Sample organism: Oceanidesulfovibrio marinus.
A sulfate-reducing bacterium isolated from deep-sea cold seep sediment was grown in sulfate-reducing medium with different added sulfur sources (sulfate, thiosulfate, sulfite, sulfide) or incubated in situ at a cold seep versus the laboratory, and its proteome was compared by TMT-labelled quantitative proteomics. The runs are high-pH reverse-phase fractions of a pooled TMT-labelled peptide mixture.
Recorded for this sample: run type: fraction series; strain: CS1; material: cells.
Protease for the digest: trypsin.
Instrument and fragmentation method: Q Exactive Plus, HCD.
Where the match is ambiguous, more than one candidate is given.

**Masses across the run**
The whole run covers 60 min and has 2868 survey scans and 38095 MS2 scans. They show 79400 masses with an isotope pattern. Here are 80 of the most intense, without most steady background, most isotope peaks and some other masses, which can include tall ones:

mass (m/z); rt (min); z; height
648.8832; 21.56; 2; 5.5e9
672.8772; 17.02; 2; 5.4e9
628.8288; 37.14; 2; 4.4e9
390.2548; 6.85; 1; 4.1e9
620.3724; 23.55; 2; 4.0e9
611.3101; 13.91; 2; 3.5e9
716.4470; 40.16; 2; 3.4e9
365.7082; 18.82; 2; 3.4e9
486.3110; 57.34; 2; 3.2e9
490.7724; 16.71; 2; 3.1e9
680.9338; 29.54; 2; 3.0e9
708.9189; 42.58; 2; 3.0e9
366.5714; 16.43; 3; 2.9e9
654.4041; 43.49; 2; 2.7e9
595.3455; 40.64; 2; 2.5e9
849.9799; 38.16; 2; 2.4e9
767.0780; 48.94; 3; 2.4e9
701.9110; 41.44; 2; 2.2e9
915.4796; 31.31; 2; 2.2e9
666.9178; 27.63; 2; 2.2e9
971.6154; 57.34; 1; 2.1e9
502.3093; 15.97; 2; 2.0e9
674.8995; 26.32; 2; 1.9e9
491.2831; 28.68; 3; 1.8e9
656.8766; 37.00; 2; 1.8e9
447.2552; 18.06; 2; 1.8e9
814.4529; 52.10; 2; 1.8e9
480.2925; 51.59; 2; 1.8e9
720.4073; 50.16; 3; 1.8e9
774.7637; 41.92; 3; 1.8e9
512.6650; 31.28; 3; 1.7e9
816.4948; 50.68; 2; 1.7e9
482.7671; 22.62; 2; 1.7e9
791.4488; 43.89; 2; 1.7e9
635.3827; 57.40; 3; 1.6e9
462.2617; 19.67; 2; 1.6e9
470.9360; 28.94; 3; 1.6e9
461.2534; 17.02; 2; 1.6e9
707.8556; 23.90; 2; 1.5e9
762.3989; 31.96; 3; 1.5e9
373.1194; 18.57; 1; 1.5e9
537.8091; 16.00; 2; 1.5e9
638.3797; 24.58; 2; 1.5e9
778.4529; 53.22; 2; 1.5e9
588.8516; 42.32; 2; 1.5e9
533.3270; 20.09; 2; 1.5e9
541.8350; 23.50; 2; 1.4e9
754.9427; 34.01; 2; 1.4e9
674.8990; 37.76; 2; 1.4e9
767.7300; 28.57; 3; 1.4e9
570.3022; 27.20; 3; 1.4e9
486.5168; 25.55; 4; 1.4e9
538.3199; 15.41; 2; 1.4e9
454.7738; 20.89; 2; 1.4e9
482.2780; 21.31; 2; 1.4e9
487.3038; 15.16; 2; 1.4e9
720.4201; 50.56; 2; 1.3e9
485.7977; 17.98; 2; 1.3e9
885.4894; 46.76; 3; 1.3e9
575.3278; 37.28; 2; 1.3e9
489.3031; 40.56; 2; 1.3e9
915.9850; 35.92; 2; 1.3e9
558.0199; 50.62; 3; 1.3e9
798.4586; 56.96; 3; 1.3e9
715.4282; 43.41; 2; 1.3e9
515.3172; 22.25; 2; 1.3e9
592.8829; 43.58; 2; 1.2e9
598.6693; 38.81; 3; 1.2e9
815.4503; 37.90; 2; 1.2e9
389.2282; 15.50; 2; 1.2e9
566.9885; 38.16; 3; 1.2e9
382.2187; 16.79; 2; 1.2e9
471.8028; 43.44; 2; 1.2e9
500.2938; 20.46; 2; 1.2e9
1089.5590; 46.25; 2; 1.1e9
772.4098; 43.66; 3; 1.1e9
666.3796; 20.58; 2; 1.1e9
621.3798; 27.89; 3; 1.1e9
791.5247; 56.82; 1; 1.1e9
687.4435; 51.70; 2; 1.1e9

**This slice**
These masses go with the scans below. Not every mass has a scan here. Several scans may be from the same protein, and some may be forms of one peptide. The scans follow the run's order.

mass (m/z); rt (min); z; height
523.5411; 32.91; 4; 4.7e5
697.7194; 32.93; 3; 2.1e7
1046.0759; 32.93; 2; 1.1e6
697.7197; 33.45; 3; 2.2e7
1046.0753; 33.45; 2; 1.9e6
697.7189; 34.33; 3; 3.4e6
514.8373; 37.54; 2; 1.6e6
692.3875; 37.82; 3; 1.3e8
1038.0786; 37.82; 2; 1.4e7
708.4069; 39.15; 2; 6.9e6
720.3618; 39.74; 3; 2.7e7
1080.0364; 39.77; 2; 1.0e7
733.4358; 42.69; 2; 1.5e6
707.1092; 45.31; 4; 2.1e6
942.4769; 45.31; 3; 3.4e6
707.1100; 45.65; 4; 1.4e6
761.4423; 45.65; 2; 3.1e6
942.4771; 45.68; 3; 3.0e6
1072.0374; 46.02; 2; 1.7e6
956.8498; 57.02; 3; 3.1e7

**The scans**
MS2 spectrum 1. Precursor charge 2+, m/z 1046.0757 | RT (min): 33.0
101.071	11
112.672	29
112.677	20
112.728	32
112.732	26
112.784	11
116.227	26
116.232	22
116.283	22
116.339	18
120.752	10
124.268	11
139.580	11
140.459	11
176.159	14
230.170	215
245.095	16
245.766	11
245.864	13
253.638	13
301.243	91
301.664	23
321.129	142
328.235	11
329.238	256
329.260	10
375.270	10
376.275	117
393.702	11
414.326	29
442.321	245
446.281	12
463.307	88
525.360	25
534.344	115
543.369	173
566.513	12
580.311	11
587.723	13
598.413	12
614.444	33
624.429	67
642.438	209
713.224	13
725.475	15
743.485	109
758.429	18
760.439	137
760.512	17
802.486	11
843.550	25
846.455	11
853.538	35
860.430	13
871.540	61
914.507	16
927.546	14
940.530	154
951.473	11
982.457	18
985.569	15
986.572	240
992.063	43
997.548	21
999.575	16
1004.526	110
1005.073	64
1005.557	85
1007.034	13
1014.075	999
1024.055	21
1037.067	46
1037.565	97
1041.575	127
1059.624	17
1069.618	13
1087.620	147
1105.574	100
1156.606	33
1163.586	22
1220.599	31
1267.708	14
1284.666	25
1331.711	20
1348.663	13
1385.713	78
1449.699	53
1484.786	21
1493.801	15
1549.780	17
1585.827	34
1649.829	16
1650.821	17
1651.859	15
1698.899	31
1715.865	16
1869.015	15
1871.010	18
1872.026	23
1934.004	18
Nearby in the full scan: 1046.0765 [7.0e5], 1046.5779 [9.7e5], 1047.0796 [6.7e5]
Best candidate: [TMT6plex]-VITVTQDTPM[Oxidation]PEASK[TMT6plex]
Certainty: 0.98
Source protein: CBS domain-containing protein (DQK91_10005, A0A6P1ZHV5)
Marked peaks: 101.071 (immonium Q); 230.170 (cleaved tag); 245.095 (internal PM[Oxidation]); 301.243 (a1); 329.238 (b1); 376.275 (y1); 414.326 (a2); 442.321 (b2); 446.281 (y2-NH3); 463.307 (y2); 525.360 (b3-H2O); 534.344 (y3); 543.369 (b3); 614.444 (a4); 624.429 (b4-H2O); 642.438 (b4); 725.475 (b5-H2O); 743.485 (b5); 760.439 (y5); 843.550 (a6); 853.538 (b6-H2O); 871.540 (b6); 940.530 (y7-CH4SO); 986.572 (b7); 1004.526 (y7); 1014.075 (precursor-CH4SO++); 1037.067 (precursor-H2O++); 1037.565 (precursor-NH3++); 1041.575 (y8-CH4SO); 1059.624 (a8); 1087.620 (b8); 1105.574 (y8); 1156.606 (y9-CH4SO); 1220.599 (y9); 1267.708 (b10-CH4SO); 1284.666 (y10-CH4SO); 1331.711 (b10); 1348.663 (y10); 1385.713 (y11-CH4SO); 1449.699 (y11); 1484.786 (y12-CH4SO); 1493.801 (b12-CH4SO); 1585.827 (y13-CH4SO); 1649.829 (y13); 1650.821 (y13 isotope); 1698.899 (y14-CH4SO); 1715.865 (b14)

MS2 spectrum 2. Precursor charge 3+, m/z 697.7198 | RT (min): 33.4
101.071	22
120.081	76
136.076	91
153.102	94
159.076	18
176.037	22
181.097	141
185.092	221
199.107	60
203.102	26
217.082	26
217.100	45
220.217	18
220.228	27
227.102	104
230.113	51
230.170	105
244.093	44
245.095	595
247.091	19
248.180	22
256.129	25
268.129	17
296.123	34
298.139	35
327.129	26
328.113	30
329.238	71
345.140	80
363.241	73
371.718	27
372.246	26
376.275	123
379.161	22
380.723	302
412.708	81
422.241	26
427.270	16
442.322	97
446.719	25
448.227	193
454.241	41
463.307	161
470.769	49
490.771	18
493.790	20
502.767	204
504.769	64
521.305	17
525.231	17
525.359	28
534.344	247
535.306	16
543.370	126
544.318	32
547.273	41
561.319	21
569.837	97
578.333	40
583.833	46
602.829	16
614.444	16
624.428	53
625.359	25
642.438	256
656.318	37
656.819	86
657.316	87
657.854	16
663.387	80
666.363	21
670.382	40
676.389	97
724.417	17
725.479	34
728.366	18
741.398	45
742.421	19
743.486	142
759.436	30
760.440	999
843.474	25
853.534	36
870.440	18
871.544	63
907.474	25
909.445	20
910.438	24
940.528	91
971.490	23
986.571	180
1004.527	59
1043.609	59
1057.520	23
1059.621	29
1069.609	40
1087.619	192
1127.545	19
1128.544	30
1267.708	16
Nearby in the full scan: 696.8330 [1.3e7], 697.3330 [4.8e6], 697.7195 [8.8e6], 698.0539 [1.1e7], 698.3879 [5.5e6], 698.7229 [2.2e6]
Same neutral mass as scan 1, in a different charge state and at about the same time. Recurring here: that scan's b6, b7, b8, y1, y2, y3, y5 and y7.
Best candidate: [TMT6plex]-VITVTQDTPM[Oxidation]PEASK[TMT6plex]
Certainty: 0.99
Source protein: CBS domain-containing protein (DQK91_10005, A0A6P1ZHV5)
Marked peaks: 101.071 (immonium Q); 159.076 (internal AS); 181.097 (internal TP-H2O); 199.107 (internal TP); 217.082 (internal DT); 217.100 (internal PM[Oxidation]-CO); 227.102 (internal PE); 230.113 (internal TQ); 230.170 (cleaved tag); 244.093 (internal QD); 245.095 (internal PM[Oxidation]); 298.139 (internal PEA); 327.129 (internal TQD-H2O); 329.238 (b1); 345.140 (internal TQD); 371.718 (y5-H2O++); 376.275 (y1); 380.723 (y5++); 422.241 (y6-CH4SO++); 442.322 (b2); 454.241 (y6++); 463.307 (y2); 470.769 (y7-CH4SO++); 502.767 (y7++); 525.359 (b3-H2O); 534.344 (y3); 543.370 (b3); 614.444 (a4); 624.428 (b4-H2O); 642.438 (b4); 663.387 (y4); 676.389 (precursor-CH4SO+++); 725.479 (b5-H2O); 742.421 (y5-H2O); 743.486 (b5); 760.440 (y5); 843.474 (y6-CH4SO); 853.534 (b6-H2O); 871.544 (b6); 907.474 (y6); 940.528 (y7-CH4SO); 986.571 (b7); 1004.527 (y7); 1059.621 (a8); 1069.609 (b8-H2O); 1087.619 (b8); 1267.708 (b10-CH4SO)

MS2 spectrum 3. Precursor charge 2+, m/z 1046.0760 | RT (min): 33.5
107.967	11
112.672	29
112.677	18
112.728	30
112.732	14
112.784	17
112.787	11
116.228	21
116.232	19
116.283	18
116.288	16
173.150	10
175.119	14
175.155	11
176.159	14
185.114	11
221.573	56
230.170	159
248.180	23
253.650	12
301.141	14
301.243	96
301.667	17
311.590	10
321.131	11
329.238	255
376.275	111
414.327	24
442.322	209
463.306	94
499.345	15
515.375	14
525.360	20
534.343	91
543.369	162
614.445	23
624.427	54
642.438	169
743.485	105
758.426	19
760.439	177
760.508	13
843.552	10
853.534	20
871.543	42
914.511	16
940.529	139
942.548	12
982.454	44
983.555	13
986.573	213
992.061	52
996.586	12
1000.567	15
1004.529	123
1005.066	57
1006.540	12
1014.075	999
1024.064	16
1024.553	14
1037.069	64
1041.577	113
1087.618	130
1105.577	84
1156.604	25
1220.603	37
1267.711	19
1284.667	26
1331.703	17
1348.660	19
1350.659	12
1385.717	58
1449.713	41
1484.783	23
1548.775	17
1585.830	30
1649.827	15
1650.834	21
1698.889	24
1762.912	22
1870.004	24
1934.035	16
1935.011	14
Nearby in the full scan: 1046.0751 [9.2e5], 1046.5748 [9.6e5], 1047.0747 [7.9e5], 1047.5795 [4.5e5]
The same neutral mass as scan 2, in a different charge state and at about the same time. Recurring here: that scan's b6, b7, b8, y1, y2, y3, y5 and y7.
Best candidate: [TMT6plex]-VITVTQDTPM[Oxidation]PEASK[TMT6plex]
Certainty: 0.98
Source protein: CBS domain-containing protein (DQK91_10005, A0A6P1ZHV5)
Marked peaks: 230.170 (cleaved tag); 301.243 (a1); 329.238 (b1); 376.275 (y1); 414.327 (a2); 442.322 (b2); 463.306 (y2); 515.375 (a3); 525.360 (b3-H2O); 534.343 (y3); 543.369 (b3); 614.445 (a4); 624.427 (b4-H2O); 642.438 (b4); 743.485 (b5); 760.439 (y5); 843.552 (a6); 853.534 (b6-H2O); 871.543 (b6); 940.529 (y7-CH4SO); 986.573 (b7); 1004.529 (y7); 1014.075 (precursor-CH4SO++); 1037.069 (precursor-H2O++); 1041.577 (y8-CH4SO); 1087.618 (b8); 1105.577 (y8); 1156.604 (y9-CH4SO); 1220.603 (y9); 1267.711 (b10-CH4SO); 1284.667 (y10-CH4SO); 1331.703 (b10); 1348.660 (y10); 1385.717 (y11-CH4SO); 1449.713 (y11); 1484.783 (y12-CH4SO); 1548.775 (y12); 1585.830 (y13-CH4SO); 1649.827 (y13); 1650.834 (y13 isotope); 1762.912 (y14)

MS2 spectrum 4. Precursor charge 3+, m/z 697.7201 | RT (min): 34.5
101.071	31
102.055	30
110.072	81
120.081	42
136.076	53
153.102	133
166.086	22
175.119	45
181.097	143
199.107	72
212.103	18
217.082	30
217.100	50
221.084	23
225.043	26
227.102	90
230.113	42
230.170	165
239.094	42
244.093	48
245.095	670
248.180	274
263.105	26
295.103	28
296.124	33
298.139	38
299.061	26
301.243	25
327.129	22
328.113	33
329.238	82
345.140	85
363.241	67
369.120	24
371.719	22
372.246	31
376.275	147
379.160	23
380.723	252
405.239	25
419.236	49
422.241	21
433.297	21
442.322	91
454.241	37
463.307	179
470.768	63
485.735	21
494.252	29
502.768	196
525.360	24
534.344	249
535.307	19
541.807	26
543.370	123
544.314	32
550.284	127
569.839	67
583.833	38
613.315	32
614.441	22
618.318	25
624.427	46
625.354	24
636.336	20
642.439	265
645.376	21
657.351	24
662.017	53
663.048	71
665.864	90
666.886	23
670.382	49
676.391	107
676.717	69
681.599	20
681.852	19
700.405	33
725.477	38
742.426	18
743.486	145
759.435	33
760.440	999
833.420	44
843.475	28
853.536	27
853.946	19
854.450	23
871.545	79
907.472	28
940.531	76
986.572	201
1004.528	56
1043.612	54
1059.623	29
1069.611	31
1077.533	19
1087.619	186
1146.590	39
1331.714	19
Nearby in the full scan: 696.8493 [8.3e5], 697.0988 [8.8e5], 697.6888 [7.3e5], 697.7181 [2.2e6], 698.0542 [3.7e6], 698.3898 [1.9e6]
Same precursor as scan 2. The peaks in common include scan 2's y2, y3, y5, y5++, y6, y6++, y7 and y7++.
Best candidate: [TMT6plex]-VITVTQDTPM[Oxidation]PEASK[TMT6plex]
Certainty: 0.99
Source protein: CBS domain-containing protein (DQK91_10005, A0A6P1ZHV5)
Marked peaks: 101.071 (immonium Q); 102.055 (immonium E); 181.097 (internal TP-H2O); 199.107 (internal TP); 212.103 (internal TQ-H2O); 217.082 (internal DT); 217.100 (internal PM[Oxidation]-CO); 227.102 (internal PE); 230.113 (internal TQ); 230.170 (cleaved tag); 244.093 (internal QD); 245.095 (internal PM[Oxidation]); 298.139 (internal PEA); 301.243 (a1); 327.129 (internal TQD-H2O); 329.238 (b1); 345.140 (internal TQD); 371.719 (y5-H2O++); 376.275 (y1); 380.723 (y5++); 422.241 (y6-CH4SO++); 442.322 (b2); 454.241 (y6++); 463.307 (y2); 470.768 (y7-CH4SO++); 494.252 (y7-NH3++); 502.768 (y7++); 525.360 (b3-H2O); 534.344 (y3); 543.370 (b3); 614.441 (a4); 624.427 (b4-H2O); 642.439 (b4); 645.376 (y4-H2O); 725.477 (b5-H2O); 742.426 (y5-H2O); 743.486 (b5); 760.440 (y5); 843.475 (y6-CH4SO); 853.536 (b6-H2O); 871.545 (b6); 907.472 (y6); 940.531 (y7-CH4SO); 986.572 (b7); 1004.528 (y7); 1059.623 (a8); 1069.611 (b8-H2O); 1087.619 (b8); 1331.714 (b10)

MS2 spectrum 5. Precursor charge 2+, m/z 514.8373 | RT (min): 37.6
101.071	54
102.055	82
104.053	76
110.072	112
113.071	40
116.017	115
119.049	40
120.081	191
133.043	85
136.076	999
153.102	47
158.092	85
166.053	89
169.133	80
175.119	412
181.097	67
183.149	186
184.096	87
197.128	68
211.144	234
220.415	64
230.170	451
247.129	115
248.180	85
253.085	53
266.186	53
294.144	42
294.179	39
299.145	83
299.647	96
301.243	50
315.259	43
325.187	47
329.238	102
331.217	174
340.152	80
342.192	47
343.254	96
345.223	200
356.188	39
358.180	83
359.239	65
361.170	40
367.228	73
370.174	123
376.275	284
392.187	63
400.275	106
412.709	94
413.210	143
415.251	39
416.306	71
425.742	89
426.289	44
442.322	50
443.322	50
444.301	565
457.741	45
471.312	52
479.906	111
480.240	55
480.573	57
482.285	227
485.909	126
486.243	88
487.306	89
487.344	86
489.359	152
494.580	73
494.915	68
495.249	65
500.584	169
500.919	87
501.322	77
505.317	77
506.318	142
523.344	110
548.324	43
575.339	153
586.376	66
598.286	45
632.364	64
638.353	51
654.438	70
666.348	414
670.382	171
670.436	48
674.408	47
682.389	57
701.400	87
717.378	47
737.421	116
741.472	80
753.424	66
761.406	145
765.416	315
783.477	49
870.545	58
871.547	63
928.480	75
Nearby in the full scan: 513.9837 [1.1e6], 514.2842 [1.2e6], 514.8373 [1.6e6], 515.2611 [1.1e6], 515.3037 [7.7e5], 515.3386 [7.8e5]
Best candidate: [TMT6plex]-VLVEALR
Certainty: 0.90
Source protein: Leucine-binding protein domain-containing protein (DQK91_04865, A0A6P1ZKL9)
Marked peaks: 102.055 (immonium E); 158.092 (y1-NH3); 175.119 (y1); 230.170 (cleaved tag); 294.179 (y5++); 301.243 (a1); 329.238 (b1); 359.239 (y3); 442.322 (b2); 670.436 (b4); 741.472 (b5)

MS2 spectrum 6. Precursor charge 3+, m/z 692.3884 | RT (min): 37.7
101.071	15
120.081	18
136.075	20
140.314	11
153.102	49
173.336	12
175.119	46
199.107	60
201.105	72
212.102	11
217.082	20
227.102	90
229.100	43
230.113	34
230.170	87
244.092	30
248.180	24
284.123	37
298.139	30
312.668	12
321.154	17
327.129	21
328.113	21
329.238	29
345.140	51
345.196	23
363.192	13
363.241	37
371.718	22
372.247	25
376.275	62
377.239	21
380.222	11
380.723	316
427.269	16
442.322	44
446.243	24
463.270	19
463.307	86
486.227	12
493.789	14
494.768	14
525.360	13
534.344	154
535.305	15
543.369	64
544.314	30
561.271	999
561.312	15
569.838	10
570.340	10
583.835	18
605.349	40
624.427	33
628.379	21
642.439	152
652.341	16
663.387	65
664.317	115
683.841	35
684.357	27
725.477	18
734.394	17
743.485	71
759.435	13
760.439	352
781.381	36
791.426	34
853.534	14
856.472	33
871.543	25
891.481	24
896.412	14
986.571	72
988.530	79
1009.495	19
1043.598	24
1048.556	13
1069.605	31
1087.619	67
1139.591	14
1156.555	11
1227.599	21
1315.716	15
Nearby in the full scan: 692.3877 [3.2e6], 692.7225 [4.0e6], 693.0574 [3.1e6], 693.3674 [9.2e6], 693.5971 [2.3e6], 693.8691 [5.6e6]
Compared with scan 1, this peptide measures about 15.99 Da lighter. Shared peaks include that scan's b5, b6, b7, b8, y1, y2, y3 and y5. Shifted by that mass: scan 1's b10 to 1315.716, y7 to 988.530.
Best candidate: [TMT6plex]-VITVTQDTPMPEASK[TMT6plex]
Certainty: 0.99
Source protein: CBS domain-containing protein (DQK91_10005, A0A6P1ZHV5)
Marked peaks: 101.071 (immonium Q); 199.107 (internal TP); 201.105 (internal PM-CO); 212.102 (internal TQ-H2O); 217.082 (internal DT); 227.102 (internal PE); 229.100 (internal PM); 230.113 (internal TQ); 230.170 (cleaved tag); 244.092 (internal QD); 298.139 (internal PEA); 327.129 (internal TQD-H2O); 329.238 (b1); 345.140 (internal TQD); 371.718 (y5-H2O++); 376.275 (y1); 380.723 (y5++); 442.322 (b2); 446.243 (y6++); 463.307 (y2); 494.768 (y7++); 525.360 (b3-H2O); 534.344 (y3); 543.369 (b3); 624.427 (b4-H2O); 642.439 (b4); 663.387 (y4); 725.477 (b5-H2O); 743.485 (b5); 760.439 (y5); 853.534 (b6-H2O); 871.543 (b6); 891.481 (y6); 986.571 (b7); 988.530 (y7); 1069.605 (b8-H2O); 1087.619 (b8); 1315.716 (b10)

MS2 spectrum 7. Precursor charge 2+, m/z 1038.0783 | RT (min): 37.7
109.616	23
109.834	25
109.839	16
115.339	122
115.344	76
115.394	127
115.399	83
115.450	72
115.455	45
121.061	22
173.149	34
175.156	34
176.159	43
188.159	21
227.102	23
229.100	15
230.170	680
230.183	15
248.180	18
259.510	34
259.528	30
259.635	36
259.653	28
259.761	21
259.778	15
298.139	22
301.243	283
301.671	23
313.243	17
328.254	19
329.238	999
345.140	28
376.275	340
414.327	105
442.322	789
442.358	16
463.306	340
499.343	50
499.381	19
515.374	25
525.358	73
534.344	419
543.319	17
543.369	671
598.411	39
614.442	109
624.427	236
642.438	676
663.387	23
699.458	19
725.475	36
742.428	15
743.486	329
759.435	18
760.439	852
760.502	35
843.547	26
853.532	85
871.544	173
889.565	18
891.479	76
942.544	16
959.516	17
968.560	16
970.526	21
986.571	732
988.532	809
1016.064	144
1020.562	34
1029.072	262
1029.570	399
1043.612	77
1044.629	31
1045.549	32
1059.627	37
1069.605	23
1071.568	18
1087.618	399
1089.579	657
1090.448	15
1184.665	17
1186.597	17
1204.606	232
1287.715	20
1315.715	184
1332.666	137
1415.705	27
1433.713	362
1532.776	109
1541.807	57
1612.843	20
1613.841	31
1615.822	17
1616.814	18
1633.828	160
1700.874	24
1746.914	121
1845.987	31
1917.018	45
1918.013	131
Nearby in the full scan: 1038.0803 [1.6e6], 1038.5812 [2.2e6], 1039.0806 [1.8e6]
Same neutral mass as scan 6, at another charge and at about the same time. The peaks in common include scan 6's b10, y1, y2, y3, y4, y5, y6 and y7.
Best candidate: [TMT6plex]-VITVTQDTPMPEASK[TMT6plex]
Certainty: 0.99
Source protein: CBS domain-containing protein (DQK91_10005, A0A6P1ZHV5)
Marked peaks: 227.102 (internal PE); 229.100 (internal PM); 230.170 (cleaved tag); 298.139 (internal PEA); 301.243 (a1); 329.238 (b1); 345.140 (internal TQD); 376.275 (y1); 414.327 (a2); 442.322 (b2); 463.306 (y2); 515.374 (a3); 525.358 (b3-H2O); 534.344 (y3); 543.369 (b3); 614.442 (a4); 624.427 (b4-H2O); 642.438 (b4); 663.387 (y4); 725.475 (b5-H2O); 742.428 (y5-H2O); 743.486 (b5); 760.439 (y5); 843.547 (a6); 853.532 (b6-H2O); 871.544 (b6); 891.479 (y6); 968.560 (b7-H2O); 970.526 (y7-H2O); 986.571 (b7); 988.532 (y7); 1029.072 (precursor-H2O++); 1029.570 (precursor-NH3++); 1059.627 (a8); 1069.605 (b8-H2O); 1071.568 (y8-H2O); 1087.618 (b8); 1089.579 (y8); 1184.665 (b9); 1186.597 (y9-H2O); 1204.606 (y9); 1287.715 (a10); 1315.715 (b10); 1332.666 (y10); 1415.705 (y11-H2O); 1433.713 (y11); 1532.776 (y12); 1541.807 (b12); 1612.843 (b13); 1613.841 (b13 isotope); 1615.822 (y13-H2O); 1616.814 (y13-NH3); 1633.828 (y13); 1746.914 (y14)

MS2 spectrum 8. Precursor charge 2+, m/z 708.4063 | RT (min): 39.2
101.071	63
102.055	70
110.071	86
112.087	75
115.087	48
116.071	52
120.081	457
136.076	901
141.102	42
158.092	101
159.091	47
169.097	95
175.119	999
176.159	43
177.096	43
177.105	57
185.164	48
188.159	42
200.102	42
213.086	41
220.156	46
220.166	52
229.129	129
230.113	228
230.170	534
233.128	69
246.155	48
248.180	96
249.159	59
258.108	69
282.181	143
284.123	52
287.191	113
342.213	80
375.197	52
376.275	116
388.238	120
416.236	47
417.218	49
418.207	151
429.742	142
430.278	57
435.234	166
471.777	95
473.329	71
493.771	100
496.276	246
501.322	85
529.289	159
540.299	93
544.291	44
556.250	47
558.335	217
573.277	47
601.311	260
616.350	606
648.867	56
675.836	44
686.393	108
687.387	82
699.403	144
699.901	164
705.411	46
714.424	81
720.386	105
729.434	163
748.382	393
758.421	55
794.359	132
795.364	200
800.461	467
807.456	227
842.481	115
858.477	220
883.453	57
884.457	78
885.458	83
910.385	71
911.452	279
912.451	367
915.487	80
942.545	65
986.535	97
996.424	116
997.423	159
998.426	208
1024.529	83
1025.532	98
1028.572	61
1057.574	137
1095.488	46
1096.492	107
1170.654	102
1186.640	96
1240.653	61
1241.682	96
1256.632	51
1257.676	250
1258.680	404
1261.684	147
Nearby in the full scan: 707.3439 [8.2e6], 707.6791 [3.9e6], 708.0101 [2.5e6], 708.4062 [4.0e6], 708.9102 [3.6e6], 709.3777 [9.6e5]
Best candidate: [TMT6plex]-GTLDIEQALAR
Certainty: 0.99
Source protein: Leucine-binding protein domain-containing protein (DQK91_04865, A0A6P1ZKL9)
Marked peaks: 101.071 (immonium Q); 102.055 (immonium E); 112.087 (immonium R-NH3); 158.092 (y1-NH3); 175.119 (y1); 229.129 (y2-NH3); 230.170 (cleaved tag); 246.155 (y2); 287.191 (b1); 342.213 (y3-NH3); 388.238 (b2); 430.278 (y4); 473.329 (a3); 501.322 (b3); 558.335 (y5); 616.350 (b4); 699.403 (precursor-H2O++); 699.901 (precursor-H2O++ isotope); 729.434 (b5); 800.461 (y7); 858.477 (b6); 915.487 (y8); 986.535 (b7); 1028.572 (y9); 1057.574 (b8); 1170.654 (b9); 1241.682 (b10)
Probably mixed in: [TMT6plex]-GEQGFYIVSDGGNMPYR, 3+, precursor 707.01. Ions: 416.236 (b2); 435.234 (y3); 544.291 (b3); 601.311 (b4); 748.382 (b5); 794.359 (y7); 996.424 (y9); 1024.529 (b7); 1095.488 (y10)

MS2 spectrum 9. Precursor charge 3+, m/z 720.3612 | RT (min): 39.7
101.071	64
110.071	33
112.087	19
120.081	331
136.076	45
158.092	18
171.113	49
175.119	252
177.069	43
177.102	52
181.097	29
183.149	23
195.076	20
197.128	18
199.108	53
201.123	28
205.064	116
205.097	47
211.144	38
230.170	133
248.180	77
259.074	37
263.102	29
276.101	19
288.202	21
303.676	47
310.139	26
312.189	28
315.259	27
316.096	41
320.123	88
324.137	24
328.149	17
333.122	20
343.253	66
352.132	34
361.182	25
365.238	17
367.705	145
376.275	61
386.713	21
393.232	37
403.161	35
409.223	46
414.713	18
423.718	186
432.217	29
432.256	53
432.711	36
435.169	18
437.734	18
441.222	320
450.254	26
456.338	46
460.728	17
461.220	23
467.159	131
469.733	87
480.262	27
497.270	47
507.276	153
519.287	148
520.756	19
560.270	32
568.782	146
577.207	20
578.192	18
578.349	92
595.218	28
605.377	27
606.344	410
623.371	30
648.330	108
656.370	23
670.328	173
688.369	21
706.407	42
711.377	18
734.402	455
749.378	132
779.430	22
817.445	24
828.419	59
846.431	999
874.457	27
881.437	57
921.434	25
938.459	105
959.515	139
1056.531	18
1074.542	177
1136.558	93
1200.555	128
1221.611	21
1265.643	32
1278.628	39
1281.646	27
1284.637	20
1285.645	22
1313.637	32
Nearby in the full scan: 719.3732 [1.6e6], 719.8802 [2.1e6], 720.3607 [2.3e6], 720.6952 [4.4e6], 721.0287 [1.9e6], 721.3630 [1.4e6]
Best candidate: [TMT6plex]-YGGVQM[Oxidation]GFDLPTESGSLR
Certainty: 0.99
Source protein: CBS domain-containing protein (DQK91_10005, A0A6P1ZHV5)
Marked peaks: 101.071 (immonium Q); 112.087 (immonium R-NH3); 120.081 (immonium F); 136.076 (immonium Y); 158.092 (y1-NH3); 171.113 (internal PT-CO); 175.119 (y1); 177.069 (internal M[Oxidation]G-CO); 177.102 (internal GF-CO); 181.097 (internal PT-H2O); 183.149 (internal LP-CO); 199.108 (internal PT); 201.123 (internal SL); 205.064 (internal M[Oxidation]G); 205.097 (internal GF); 211.144 (internal LP); 230.170 (cleaved tag); 263.102 (internal FD); 276.101 (internal QM[Oxidation]); 288.202 (y2); 310.139 (internal PTE-H2O); 312.189 (internal LPT); 320.123 (internal GFD); 328.149 (internal PTE); 333.122 (internal QM[Oxidation]G); 352.132 (internal M[Oxidation]GF); 365.238 (a1); 393.232 (b1); 414.713 (y8-H2O++); 423.718 (y8++); 432.256 (y4); 450.254 (b2); 467.159 (internal M[Oxidation]GFD); 480.262 (y9++); 507.276 (b3); 519.287 (y5); 578.349 (a4); 606.344 (b4); 648.330 (y6); 706.407 (a5); 734.402 (b5); 749.378 (y7); 817.445 (b6-CH4SO); 828.419 (y8-H2O); 846.431 (y8); 874.457 (b7-CH4SO); 881.437 (b6); 921.434 (b7-NH3); 938.459 (b7); 959.515 (y9); 1056.531 (y10-H2O); 1074.542 (y10); 1136.558 (b9-CH4SO); 1200.555 (b9); 1221.611 (y11); 1278.628 (y12); 1285.645 (a10); 1313.637 (b10)

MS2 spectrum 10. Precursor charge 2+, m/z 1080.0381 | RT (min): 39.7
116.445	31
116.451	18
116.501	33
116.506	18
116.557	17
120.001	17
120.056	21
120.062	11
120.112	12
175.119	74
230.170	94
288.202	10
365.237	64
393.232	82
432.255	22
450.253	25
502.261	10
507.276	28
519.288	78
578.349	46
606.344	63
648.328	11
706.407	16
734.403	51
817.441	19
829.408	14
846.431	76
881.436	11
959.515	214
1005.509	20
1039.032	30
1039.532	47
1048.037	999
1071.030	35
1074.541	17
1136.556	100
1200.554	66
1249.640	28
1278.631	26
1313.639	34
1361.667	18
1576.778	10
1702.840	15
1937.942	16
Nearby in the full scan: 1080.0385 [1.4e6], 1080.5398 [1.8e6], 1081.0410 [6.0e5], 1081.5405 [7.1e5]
The same neutral mass as scan 9, at another charge and at about the same time. Recurring here: scan 9's y2, y4, y5, y6, y8, y9, y10 and y12.
Best candidate: [TMT6plex]-YGGVQM[Oxidation]GFDLPTESGSLR
Certainty: 0.99
Source protein: CBS domain-containing protein (DQK91_10005, A0A6P1ZHV5)
Marked peaks: 175.119 (y1); 230.170 (cleaved tag); 288.202 (y2); 365.237 (a1); 393.232 (b1); 432.255 (y4); 450.253 (b2); 502.261 (y5-NH3); 507.276 (b3); 519.288 (y5); 578.349 (a4); 606.344 (b4); 648.328 (y6); 706.407 (a5); 734.403 (b5); 817.441 (b6-CH4SO); 829.408 (y8-NH3); 846.431 (y8); 881.436 (b6); 959.515 (y9); 1048.037 (precursor-CH4SO++); 1071.030 (precursor-H2O++); 1074.541 (y10); 1136.556 (b9-CH4SO); 1200.554 (b9); 1249.640 (b10-CH4SO); 1278.631 (y12); 1313.639 (b10); 1361.667 (y13-CH4SO); 1576.778 (b13-CH4SO); 1702.840 (y17-CH4SO)

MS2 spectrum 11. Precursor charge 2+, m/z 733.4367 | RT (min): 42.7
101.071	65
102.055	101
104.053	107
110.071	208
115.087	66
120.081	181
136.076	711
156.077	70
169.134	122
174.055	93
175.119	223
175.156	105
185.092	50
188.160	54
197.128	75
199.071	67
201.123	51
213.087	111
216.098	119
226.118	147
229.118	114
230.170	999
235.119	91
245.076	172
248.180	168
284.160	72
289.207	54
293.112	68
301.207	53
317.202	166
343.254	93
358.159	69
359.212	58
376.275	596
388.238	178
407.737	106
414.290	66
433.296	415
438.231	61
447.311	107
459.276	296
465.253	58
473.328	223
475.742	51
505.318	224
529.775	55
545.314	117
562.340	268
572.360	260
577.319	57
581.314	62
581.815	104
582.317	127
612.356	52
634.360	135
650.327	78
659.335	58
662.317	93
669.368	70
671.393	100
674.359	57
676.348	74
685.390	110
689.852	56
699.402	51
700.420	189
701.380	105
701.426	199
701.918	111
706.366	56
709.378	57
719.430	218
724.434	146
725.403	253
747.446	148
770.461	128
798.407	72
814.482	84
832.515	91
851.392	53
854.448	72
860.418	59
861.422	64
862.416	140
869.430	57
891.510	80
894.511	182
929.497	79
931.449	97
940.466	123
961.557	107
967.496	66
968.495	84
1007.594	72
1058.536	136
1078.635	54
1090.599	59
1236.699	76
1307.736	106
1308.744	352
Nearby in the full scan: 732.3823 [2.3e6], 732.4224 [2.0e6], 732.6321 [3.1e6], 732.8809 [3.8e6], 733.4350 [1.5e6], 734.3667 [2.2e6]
Best candidate: [TMT6plex]-SAALFLEEK[TMT6plex]
Certainty: 0.99
Source protein: CBS domain-containing protein (DQK91_10005, A0A6P1ZHV5)
Marked peaks: 102.055 (immonium E); 120.081 (immonium F); 230.170 (cleaved tag); 289.207 (a1); 317.202 (b1); 376.275 (y1); 388.238 (b2); 459.276 (b3); 505.318 (y2); 572.360 (b4); 634.360 (y3); 719.430 (b5); 724.434 (precursor-H2O++); 747.446 (y4); 832.515 (b6); 894.511 (y5); 961.557 (b7); 1007.594 (y6); 1078.635 (y7); 1090.599 (b8)

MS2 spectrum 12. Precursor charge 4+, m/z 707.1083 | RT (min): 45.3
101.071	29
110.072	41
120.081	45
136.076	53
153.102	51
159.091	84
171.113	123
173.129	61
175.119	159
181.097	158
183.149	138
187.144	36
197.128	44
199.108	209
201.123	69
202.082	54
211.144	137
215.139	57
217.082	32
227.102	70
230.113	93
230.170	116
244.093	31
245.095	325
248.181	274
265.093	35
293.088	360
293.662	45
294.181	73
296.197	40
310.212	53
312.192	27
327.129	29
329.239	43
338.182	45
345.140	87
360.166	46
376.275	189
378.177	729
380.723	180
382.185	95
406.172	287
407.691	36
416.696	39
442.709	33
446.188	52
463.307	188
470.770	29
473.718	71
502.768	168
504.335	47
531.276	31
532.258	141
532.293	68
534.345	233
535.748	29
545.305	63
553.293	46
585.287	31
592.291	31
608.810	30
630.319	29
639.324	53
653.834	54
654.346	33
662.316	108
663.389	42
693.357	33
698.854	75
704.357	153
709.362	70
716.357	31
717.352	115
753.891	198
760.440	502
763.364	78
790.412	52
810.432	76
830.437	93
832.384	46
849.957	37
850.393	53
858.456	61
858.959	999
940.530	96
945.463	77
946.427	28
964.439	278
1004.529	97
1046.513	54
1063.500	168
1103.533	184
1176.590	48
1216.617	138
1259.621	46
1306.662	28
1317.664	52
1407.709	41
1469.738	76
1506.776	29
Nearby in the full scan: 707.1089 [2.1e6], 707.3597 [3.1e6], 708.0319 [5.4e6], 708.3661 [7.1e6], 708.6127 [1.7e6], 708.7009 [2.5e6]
Compared with scan 4, the neutral mass is about 734.27 Da heavier. Recurring here: scan 4's y1, y2, y3, y5, y5++, y7 and y7++. Shifted by that mass: scan 4's b1 to 1063.500 (b7 here), b2 to 1176.590 (b8 here).
Best candidate: [TMT6plex]-DWMTSNVITVTQDTPM[Oxidation]PEASK[TMT6plex]
Certainty: 0.99
Source protein: CBS domain-containing protein (DQK91_10005, A0A6P1ZHV5)
Marked peaks: 101.071 (immonium Q); 159.091 (immonium W); 230.170 (cleaved tag); 327.129 (internal TQD-H2O); 345.140 (internal TQD); 376.275 (y1); 380.723 (y5++); 446.188 (internal TQDT); 463.307 (y2); 470.770 (y7-CH4SO++); 502.768 (y7++); 531.276 (b2); 534.345 (y3); 553.293 (y8++); 662.316 (b3); 663.389 (y4); 716.357 (y11-H2O++); 760.440 (y5); 763.364 (b4); 832.384 (b5-H2O); 850.393 (b5); 940.530 (y7-CH4SO); 946.427 (b6-H2O); 964.439 (b6); 1004.529 (y7); 1063.500 (b7); 1176.590 (b8); 1259.621 (b9-H2O)

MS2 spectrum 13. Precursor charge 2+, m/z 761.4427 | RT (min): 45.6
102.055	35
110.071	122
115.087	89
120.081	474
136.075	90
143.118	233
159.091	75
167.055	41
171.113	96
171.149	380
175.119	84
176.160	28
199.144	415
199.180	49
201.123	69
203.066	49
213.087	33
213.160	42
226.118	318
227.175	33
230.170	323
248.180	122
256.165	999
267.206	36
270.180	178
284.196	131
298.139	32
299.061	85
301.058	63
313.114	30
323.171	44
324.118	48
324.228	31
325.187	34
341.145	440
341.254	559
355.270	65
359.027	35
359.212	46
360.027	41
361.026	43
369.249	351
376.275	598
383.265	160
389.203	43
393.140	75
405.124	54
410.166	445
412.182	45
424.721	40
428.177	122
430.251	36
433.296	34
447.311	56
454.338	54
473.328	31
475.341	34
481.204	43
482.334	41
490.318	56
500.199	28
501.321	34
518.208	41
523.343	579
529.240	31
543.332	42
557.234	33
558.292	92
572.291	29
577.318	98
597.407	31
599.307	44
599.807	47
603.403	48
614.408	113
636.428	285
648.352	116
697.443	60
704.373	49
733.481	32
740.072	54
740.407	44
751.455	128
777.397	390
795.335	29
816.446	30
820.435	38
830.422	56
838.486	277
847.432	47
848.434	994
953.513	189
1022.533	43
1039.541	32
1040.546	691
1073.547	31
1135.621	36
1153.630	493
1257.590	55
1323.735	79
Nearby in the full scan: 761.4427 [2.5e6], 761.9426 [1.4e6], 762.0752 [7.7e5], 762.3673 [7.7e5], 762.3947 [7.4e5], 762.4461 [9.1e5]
Best candidate: VVGIISDSDIFK[TMT6plex]
Certainty: 0.99
Source protein: CBS domain-containing protein (DQK91_10005, A0A6P1ZHV5)
Marked peaks: 120.081 (immonium F); 143.118 (internal GI-CO); 171.113 (internal GI); 171.149 (a2); 199.144 (b2); 199.180 (internal II-CO); 201.123 (internal IS); 203.066 (internal SD); 227.175 (internal II); 230.170 (cleaved tag); 256.165 (b3); 270.180 (internal VGI); 284.196 (internal GII); 341.254 (a4); 369.249 (b4); 376.275 (y1); 383.265 (internal VGII); 405.124 (internal SDSD); 454.338 (a5); 482.334 (b5); 523.343 (y2); 577.318 (y8++); 636.428 (y3); 751.455 (y4); 838.486 (y5); 953.513 (y6); 1022.533 (y7-H2O); 1040.546 (y7); 1135.621 (y8-H2O); 1153.630 (y8); 1323.735 (y10)

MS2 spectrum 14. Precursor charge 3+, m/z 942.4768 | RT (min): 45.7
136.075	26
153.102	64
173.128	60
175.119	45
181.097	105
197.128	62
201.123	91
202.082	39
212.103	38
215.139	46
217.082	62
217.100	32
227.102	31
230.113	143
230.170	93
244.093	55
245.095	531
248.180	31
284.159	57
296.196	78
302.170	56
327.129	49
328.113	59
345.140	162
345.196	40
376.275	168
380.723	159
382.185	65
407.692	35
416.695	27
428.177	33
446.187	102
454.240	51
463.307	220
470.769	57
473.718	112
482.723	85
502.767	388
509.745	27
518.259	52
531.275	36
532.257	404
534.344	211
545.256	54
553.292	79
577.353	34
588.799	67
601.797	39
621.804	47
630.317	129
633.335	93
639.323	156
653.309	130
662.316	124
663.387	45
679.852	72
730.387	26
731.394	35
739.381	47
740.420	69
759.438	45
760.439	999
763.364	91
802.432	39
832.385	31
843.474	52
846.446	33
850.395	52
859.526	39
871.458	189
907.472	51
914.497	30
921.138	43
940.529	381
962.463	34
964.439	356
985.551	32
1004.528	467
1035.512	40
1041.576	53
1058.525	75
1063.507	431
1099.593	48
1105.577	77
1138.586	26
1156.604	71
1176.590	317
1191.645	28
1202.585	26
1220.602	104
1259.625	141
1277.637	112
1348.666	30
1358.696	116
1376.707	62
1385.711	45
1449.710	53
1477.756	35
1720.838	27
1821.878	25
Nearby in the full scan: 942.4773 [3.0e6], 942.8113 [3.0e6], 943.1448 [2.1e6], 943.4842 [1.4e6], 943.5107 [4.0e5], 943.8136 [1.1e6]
Same neutral mass as scan 12, in a different charge state and at about the same time. Shared peaks include that scan's y2, y3, y4, y5, y5++, y7, y7++ and y8++.
Best candidate: [TMT6plex]-DWMTSNVITVTQDTPM[Oxidation]PEASK[TMT6plex]
Certainty: 0.99
Source protein: CBS domain-containing protein (DQK91_10005, A0A6P1ZHV5)
Marked peaks: 173.128 (internal TV-CO); 197.128 (internal IT-H2O); 201.123 (internal TV); 202.082 (internal SN); 212.103 (internal TQ-H2O); 215.139 (internal IT); 217.082 (internal DT); 217.100 (internal PM[Oxidation]-CO); 227.102 (internal PE); 230.113 (internal TQ); 230.170 (cleaved tag); 244.093 (internal QD); 245.095 (internal PM[Oxidation]); 284.159 (internal TVT-H2O); 302.170 (internal TVT); 327.129 (internal TQD-H2O); 345.140 (internal TQD); 345.196 (b1); 376.275 (y1); 380.723 (y5++); 446.187 (internal TQDT); 454.240 (y6++); 463.307 (y2); 470.769 (y7-CH4SO++); 502.767 (y7++); 531.275 (b2); 534.344 (y3); 553.292 (y8++); 601.797 (y9-H2O++); 662.316 (b3); 663.387 (y4); 760.439 (y5); 763.364 (b4); 832.385 (b5-H2O); 843.474 (y6-CH4SO); 850.395 (b5); 907.472 (y6); 921.138 (precursor-CH4SO+++); 940.529 (y7-CH4SO); 964.439 (b6); 1004.528 (y7); 1035.512 (a7); 1041.576 (y8-CH4SO); 1063.507 (b7); 1105.577 (y8); 1156.604 (y9-CH4SO); 1176.590 (b8); 1202.585 (y9-H2O); 1220.602 (y9); 1259.625 (b9-H2O); 1277.637 (b9); 1348.666 (y10); 1358.696 (b10-H2O); 1376.707 (b10); 1385.711 (y11-CH4SO); 1449.710 (y11); 1477.756 (b11); 1720.838 (b13); 1821.878 (b14)

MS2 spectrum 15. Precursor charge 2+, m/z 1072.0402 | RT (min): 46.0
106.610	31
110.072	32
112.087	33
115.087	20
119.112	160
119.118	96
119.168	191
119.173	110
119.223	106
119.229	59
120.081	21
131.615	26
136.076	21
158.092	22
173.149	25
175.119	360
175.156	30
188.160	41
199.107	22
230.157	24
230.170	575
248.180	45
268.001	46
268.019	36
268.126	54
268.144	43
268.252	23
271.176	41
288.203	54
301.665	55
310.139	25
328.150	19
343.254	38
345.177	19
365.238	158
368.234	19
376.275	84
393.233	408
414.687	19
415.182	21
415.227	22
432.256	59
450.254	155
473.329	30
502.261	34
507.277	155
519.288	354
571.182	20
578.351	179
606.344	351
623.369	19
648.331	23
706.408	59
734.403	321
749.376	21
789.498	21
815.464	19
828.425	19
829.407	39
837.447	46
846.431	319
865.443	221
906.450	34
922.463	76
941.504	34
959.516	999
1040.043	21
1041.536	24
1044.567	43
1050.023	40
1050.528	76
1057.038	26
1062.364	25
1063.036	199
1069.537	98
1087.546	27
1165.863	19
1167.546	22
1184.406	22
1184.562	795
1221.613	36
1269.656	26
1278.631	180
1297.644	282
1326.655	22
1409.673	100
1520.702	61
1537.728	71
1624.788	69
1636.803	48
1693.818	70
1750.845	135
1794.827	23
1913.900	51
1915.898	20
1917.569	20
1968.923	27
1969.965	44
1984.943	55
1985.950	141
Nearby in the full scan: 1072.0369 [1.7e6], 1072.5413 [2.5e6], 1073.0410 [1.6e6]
Relative to scan 10, this peptide measures about 16.00 Da lighter. The peaks in common include scan 10's y1, y2, y4, y5, y6, y8, y9 and y12. Shifted by that mass: scan 10's b6 to 865.443, b9 to 1184.562, b10 to 1297.644.
Best candidate: [TMT6plex]-YGGVQMGFDLPTESGSLR
Certainty: 0.99
Source protein: CBS domain-containing protein (DQK91_10005, A0A6P1ZHV5)
Marked peaks: 112.087 (immonium R-NH3); 120.081 (immonium F); 136.076 (immonium Y); 158.092 (y1-NH3); 175.119 (y1); 199.107 (internal PT); 230.170 (cleaved tag); 271.176 (y2-NH3); 288.203 (y2); 310.139 (internal PTE-H2O); 328.150 (internal PTE); 345.177 (internal SGSL); 365.238 (a1); 393.233 (b1); 415.182 (internal PTES); 415.227 (y4-NH3); 432.256 (y4); 450.254 (b2); 502.261 (y5-NH3); 507.277 (b3); 519.288 (y5); 578.351 (a4); 606.344 (b4); 648.331 (y6); 706.408 (a5); 734.403 (b5); 749.376 (y7); 828.425 (y8-H2O); 829.407 (y8-NH3); 837.447 (a6); 846.431 (y8); 865.443 (b6); 922.463 (b7); 941.504 (y9-H2O); 959.516 (y9); 1041.536 (a8); 1063.036 (precursor-H2O++); 1069.537 (b8); 1184.562 (b9); 1221.613 (y11); 1269.656 (a10); 1278.631 (y12); 1297.644 (b10); 1409.673 (y13); 1520.702 (y14-NH3); 1537.728 (y14); 1624.788 (b13); 1636.803 (y15); 1693.818 (y16); 1750.845 (y17)

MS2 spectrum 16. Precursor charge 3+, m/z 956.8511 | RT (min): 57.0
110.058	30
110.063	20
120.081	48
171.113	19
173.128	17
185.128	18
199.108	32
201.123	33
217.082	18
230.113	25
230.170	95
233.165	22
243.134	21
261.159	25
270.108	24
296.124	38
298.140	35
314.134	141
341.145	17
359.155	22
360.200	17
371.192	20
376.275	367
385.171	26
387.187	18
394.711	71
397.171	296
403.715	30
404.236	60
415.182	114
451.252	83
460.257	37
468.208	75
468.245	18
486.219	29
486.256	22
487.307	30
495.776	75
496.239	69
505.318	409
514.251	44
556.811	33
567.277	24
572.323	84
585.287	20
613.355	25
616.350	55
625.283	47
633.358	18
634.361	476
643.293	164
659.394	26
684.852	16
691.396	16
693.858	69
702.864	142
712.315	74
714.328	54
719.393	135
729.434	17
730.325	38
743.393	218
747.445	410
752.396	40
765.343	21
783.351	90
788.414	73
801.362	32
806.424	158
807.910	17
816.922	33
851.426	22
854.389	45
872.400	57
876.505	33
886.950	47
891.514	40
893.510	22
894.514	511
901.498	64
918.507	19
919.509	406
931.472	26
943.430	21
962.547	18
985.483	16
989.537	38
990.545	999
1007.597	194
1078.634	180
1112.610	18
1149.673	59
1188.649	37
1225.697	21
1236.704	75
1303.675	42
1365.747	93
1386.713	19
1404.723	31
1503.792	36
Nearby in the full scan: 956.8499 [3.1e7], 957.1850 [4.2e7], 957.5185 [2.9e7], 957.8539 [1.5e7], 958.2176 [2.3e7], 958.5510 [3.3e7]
Against scan 11, the neutral mass is about 1402.67 Da heavier. The peaks in common include that scan's y1, y2, y3, y4, y5, y6 and y7.
Best candidate: [TMT6plex]-SSPAFSIAPTDTVESAALFLEEK[TMT6plex]
Certainty: 0.99
Source protein: CBS domain-containing protein (DQK91_10005, A0A6P1ZHV5)
Marked peaks: 120.081 (immonium F); 171.113 (internal PT-CO); 173.128 (internal SI-CO); 185.128 (internal IA); 199.108 (internal PT); 201.123 (internal SI); 217.082 (internal TD); 230.113 (internal SAA); 230.170 (cleaved tag); 233.165 (internal LF-CO); 243.134 (internal LE); 261.159 (internal LF); 296.124 (internal PTD-H2O); 314.134 (internal PTD); 359.155 (internal ESAA); 376.275 (y1); 385.171 (internal APTD); 387.187 (internal VESA); 404.236 (b2); 415.182 (internal PTDT); 487.307 (y2-H2O); 505.318 (y2); 514.251 (internal PTDTV); 572.323 (b4); 616.350 (y3-H2O); 634.361 (y3); 643.293 (internal PTDTVE); 691.396 (a5); 719.393 (b5); 729.434 (y4-H2O); 747.445 (y4); 788.414 (b6-H2O); 806.424 (b6); 876.505 (y5-H2O); 891.514 (a7); 894.514 (y5); 901.498 (b7-H2O); 919.509 (b7); 962.547 (a8); 990.545 (b8); 1007.597 (y6); 1078.634 (y7); 1149.673 (y8); 1188.649 (b10); 1236.704 (y9); 1303.675 (b11); 1365.747 (y10); 1386.713 (b12-H2O); 1404.723 (b12); 1503.792 (b13)

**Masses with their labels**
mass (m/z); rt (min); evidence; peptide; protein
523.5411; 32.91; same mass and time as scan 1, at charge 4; [TMT6plex]-VITVTQDTPM[Oxidation]PEASK[TMT6plex]; CBS domain-containing protein (A0A6P1ZHV5)
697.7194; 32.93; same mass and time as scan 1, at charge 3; [TMT6plex]-VITVTQDTPM[Oxidation]PEASK[TMT6plex]; CBS domain-containing protein (A0A6P1ZHV5)
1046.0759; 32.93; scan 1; [TMT6plex]-VITVTQDTPM[Oxidation]PEASK[TMT6plex]; CBS domain-containing protein (A0A6P1ZHV5)
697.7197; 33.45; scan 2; [TMT6plex]-VITVTQDTPM[Oxidation]PEASK[TMT6plex]; CBS domain-containing protein (A0A6P1ZHV5)
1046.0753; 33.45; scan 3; [TMT6plex]-VITVTQDTPM[Oxidation]PEASK[TMT6plex]; CBS domain-containing protein (A0A6P1ZHV5)
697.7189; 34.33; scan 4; [TMT6plex]-VITVTQDTPM[Oxidation]PEASK[TMT6plex]; CBS domain-containing protein (A0A6P1ZHV5)
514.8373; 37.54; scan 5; [TMT6plex]-VLVEALR; Leucine-binding protein domain-containing protein (A0A6P1ZKL9)
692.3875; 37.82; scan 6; [TMT6plex]-VITVTQDTPMPEASK[TMT6plex]; CBS domain-containing protein (A0A6P1ZHV5)
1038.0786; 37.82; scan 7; [TMT6plex]-VITVTQDTPMPEASK[TMT6plex]; CBS domain-containing protein (A0A6P1ZHV5)
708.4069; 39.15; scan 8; [TMT6plex]-GTLDIEQALAR; Leucine-binding protein domain-containing protein (A0A6P1ZKL9)
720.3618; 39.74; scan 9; [TMT6plex]-YGGVQM[Oxidation]GFDLPTESGSLR; CBS domain-containing protein (A0A6P1ZHV5)
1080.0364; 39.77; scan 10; [TMT6plex]-YGGVQM[Oxidation]GFDLPTESGSLR; CBS domain-containing protein (A0A6P1ZHV5)
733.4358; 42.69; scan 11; [TMT6plex]-SAALFLEEK[TMT6plex]; CBS domain-containing protein (A0A6P1ZHV5)
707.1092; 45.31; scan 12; [TMT6plex]-DWMTSNVITVTQDTPM[Oxidation]PEASK[TMT6plex]; CBS domain-containing protein (A0A6P1ZHV5)
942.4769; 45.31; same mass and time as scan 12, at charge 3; [TMT6plex]-DWMTSNVITVTQDTPM[Oxidation]PEASK[TMT6plex]; CBS domain-containing protein (A0A6P1ZHV5)
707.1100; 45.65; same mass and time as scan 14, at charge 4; [TMT6plex]-DWMTSNVITVTQDTPM[Oxidation]PEASK[TMT6plex]; CBS domain-containing protein (A0A6P1ZHV5)
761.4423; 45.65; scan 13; VVGIISDSDIFK[TMT6plex]; CBS domain-containing protein (A0A6P1ZHV5)
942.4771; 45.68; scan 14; [TMT6plex]-DWMTSNVITVTQDTPM[Oxidation]PEASK[TMT6plex]; CBS domain-containing protein (A0A6P1ZHV5)
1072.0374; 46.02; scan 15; [TMT6plex]-YGGVQMGFDLPTESGSLR; CBS domain-containing protein (A0A6P1ZHV5)
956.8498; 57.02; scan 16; [TMT6plex]-SSPAFSIAPTDTVESAALFLEEK[TMT6plex]; CBS domain-containing protein (A0A6P1ZHV5)

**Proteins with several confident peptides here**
- Scans 1, 2, 3, 4, 6, 7, 9, 10, 11, 12, 13, 14, 15 and 16: 6 peptides of CBS domain-containing protein (DQK91_10005, A0A6P1ZHV5). These scans cover residues 5-25, 83-105, 119-130 and 140-157 of its 224 residues.
- Scans 5 and 8: 2 peptides of Leucine-binding protein domain-containing protein (DQK91_04865, A0A6P1ZKL9). These scans cover residues 206-216 and 322-328 of its 418 residues.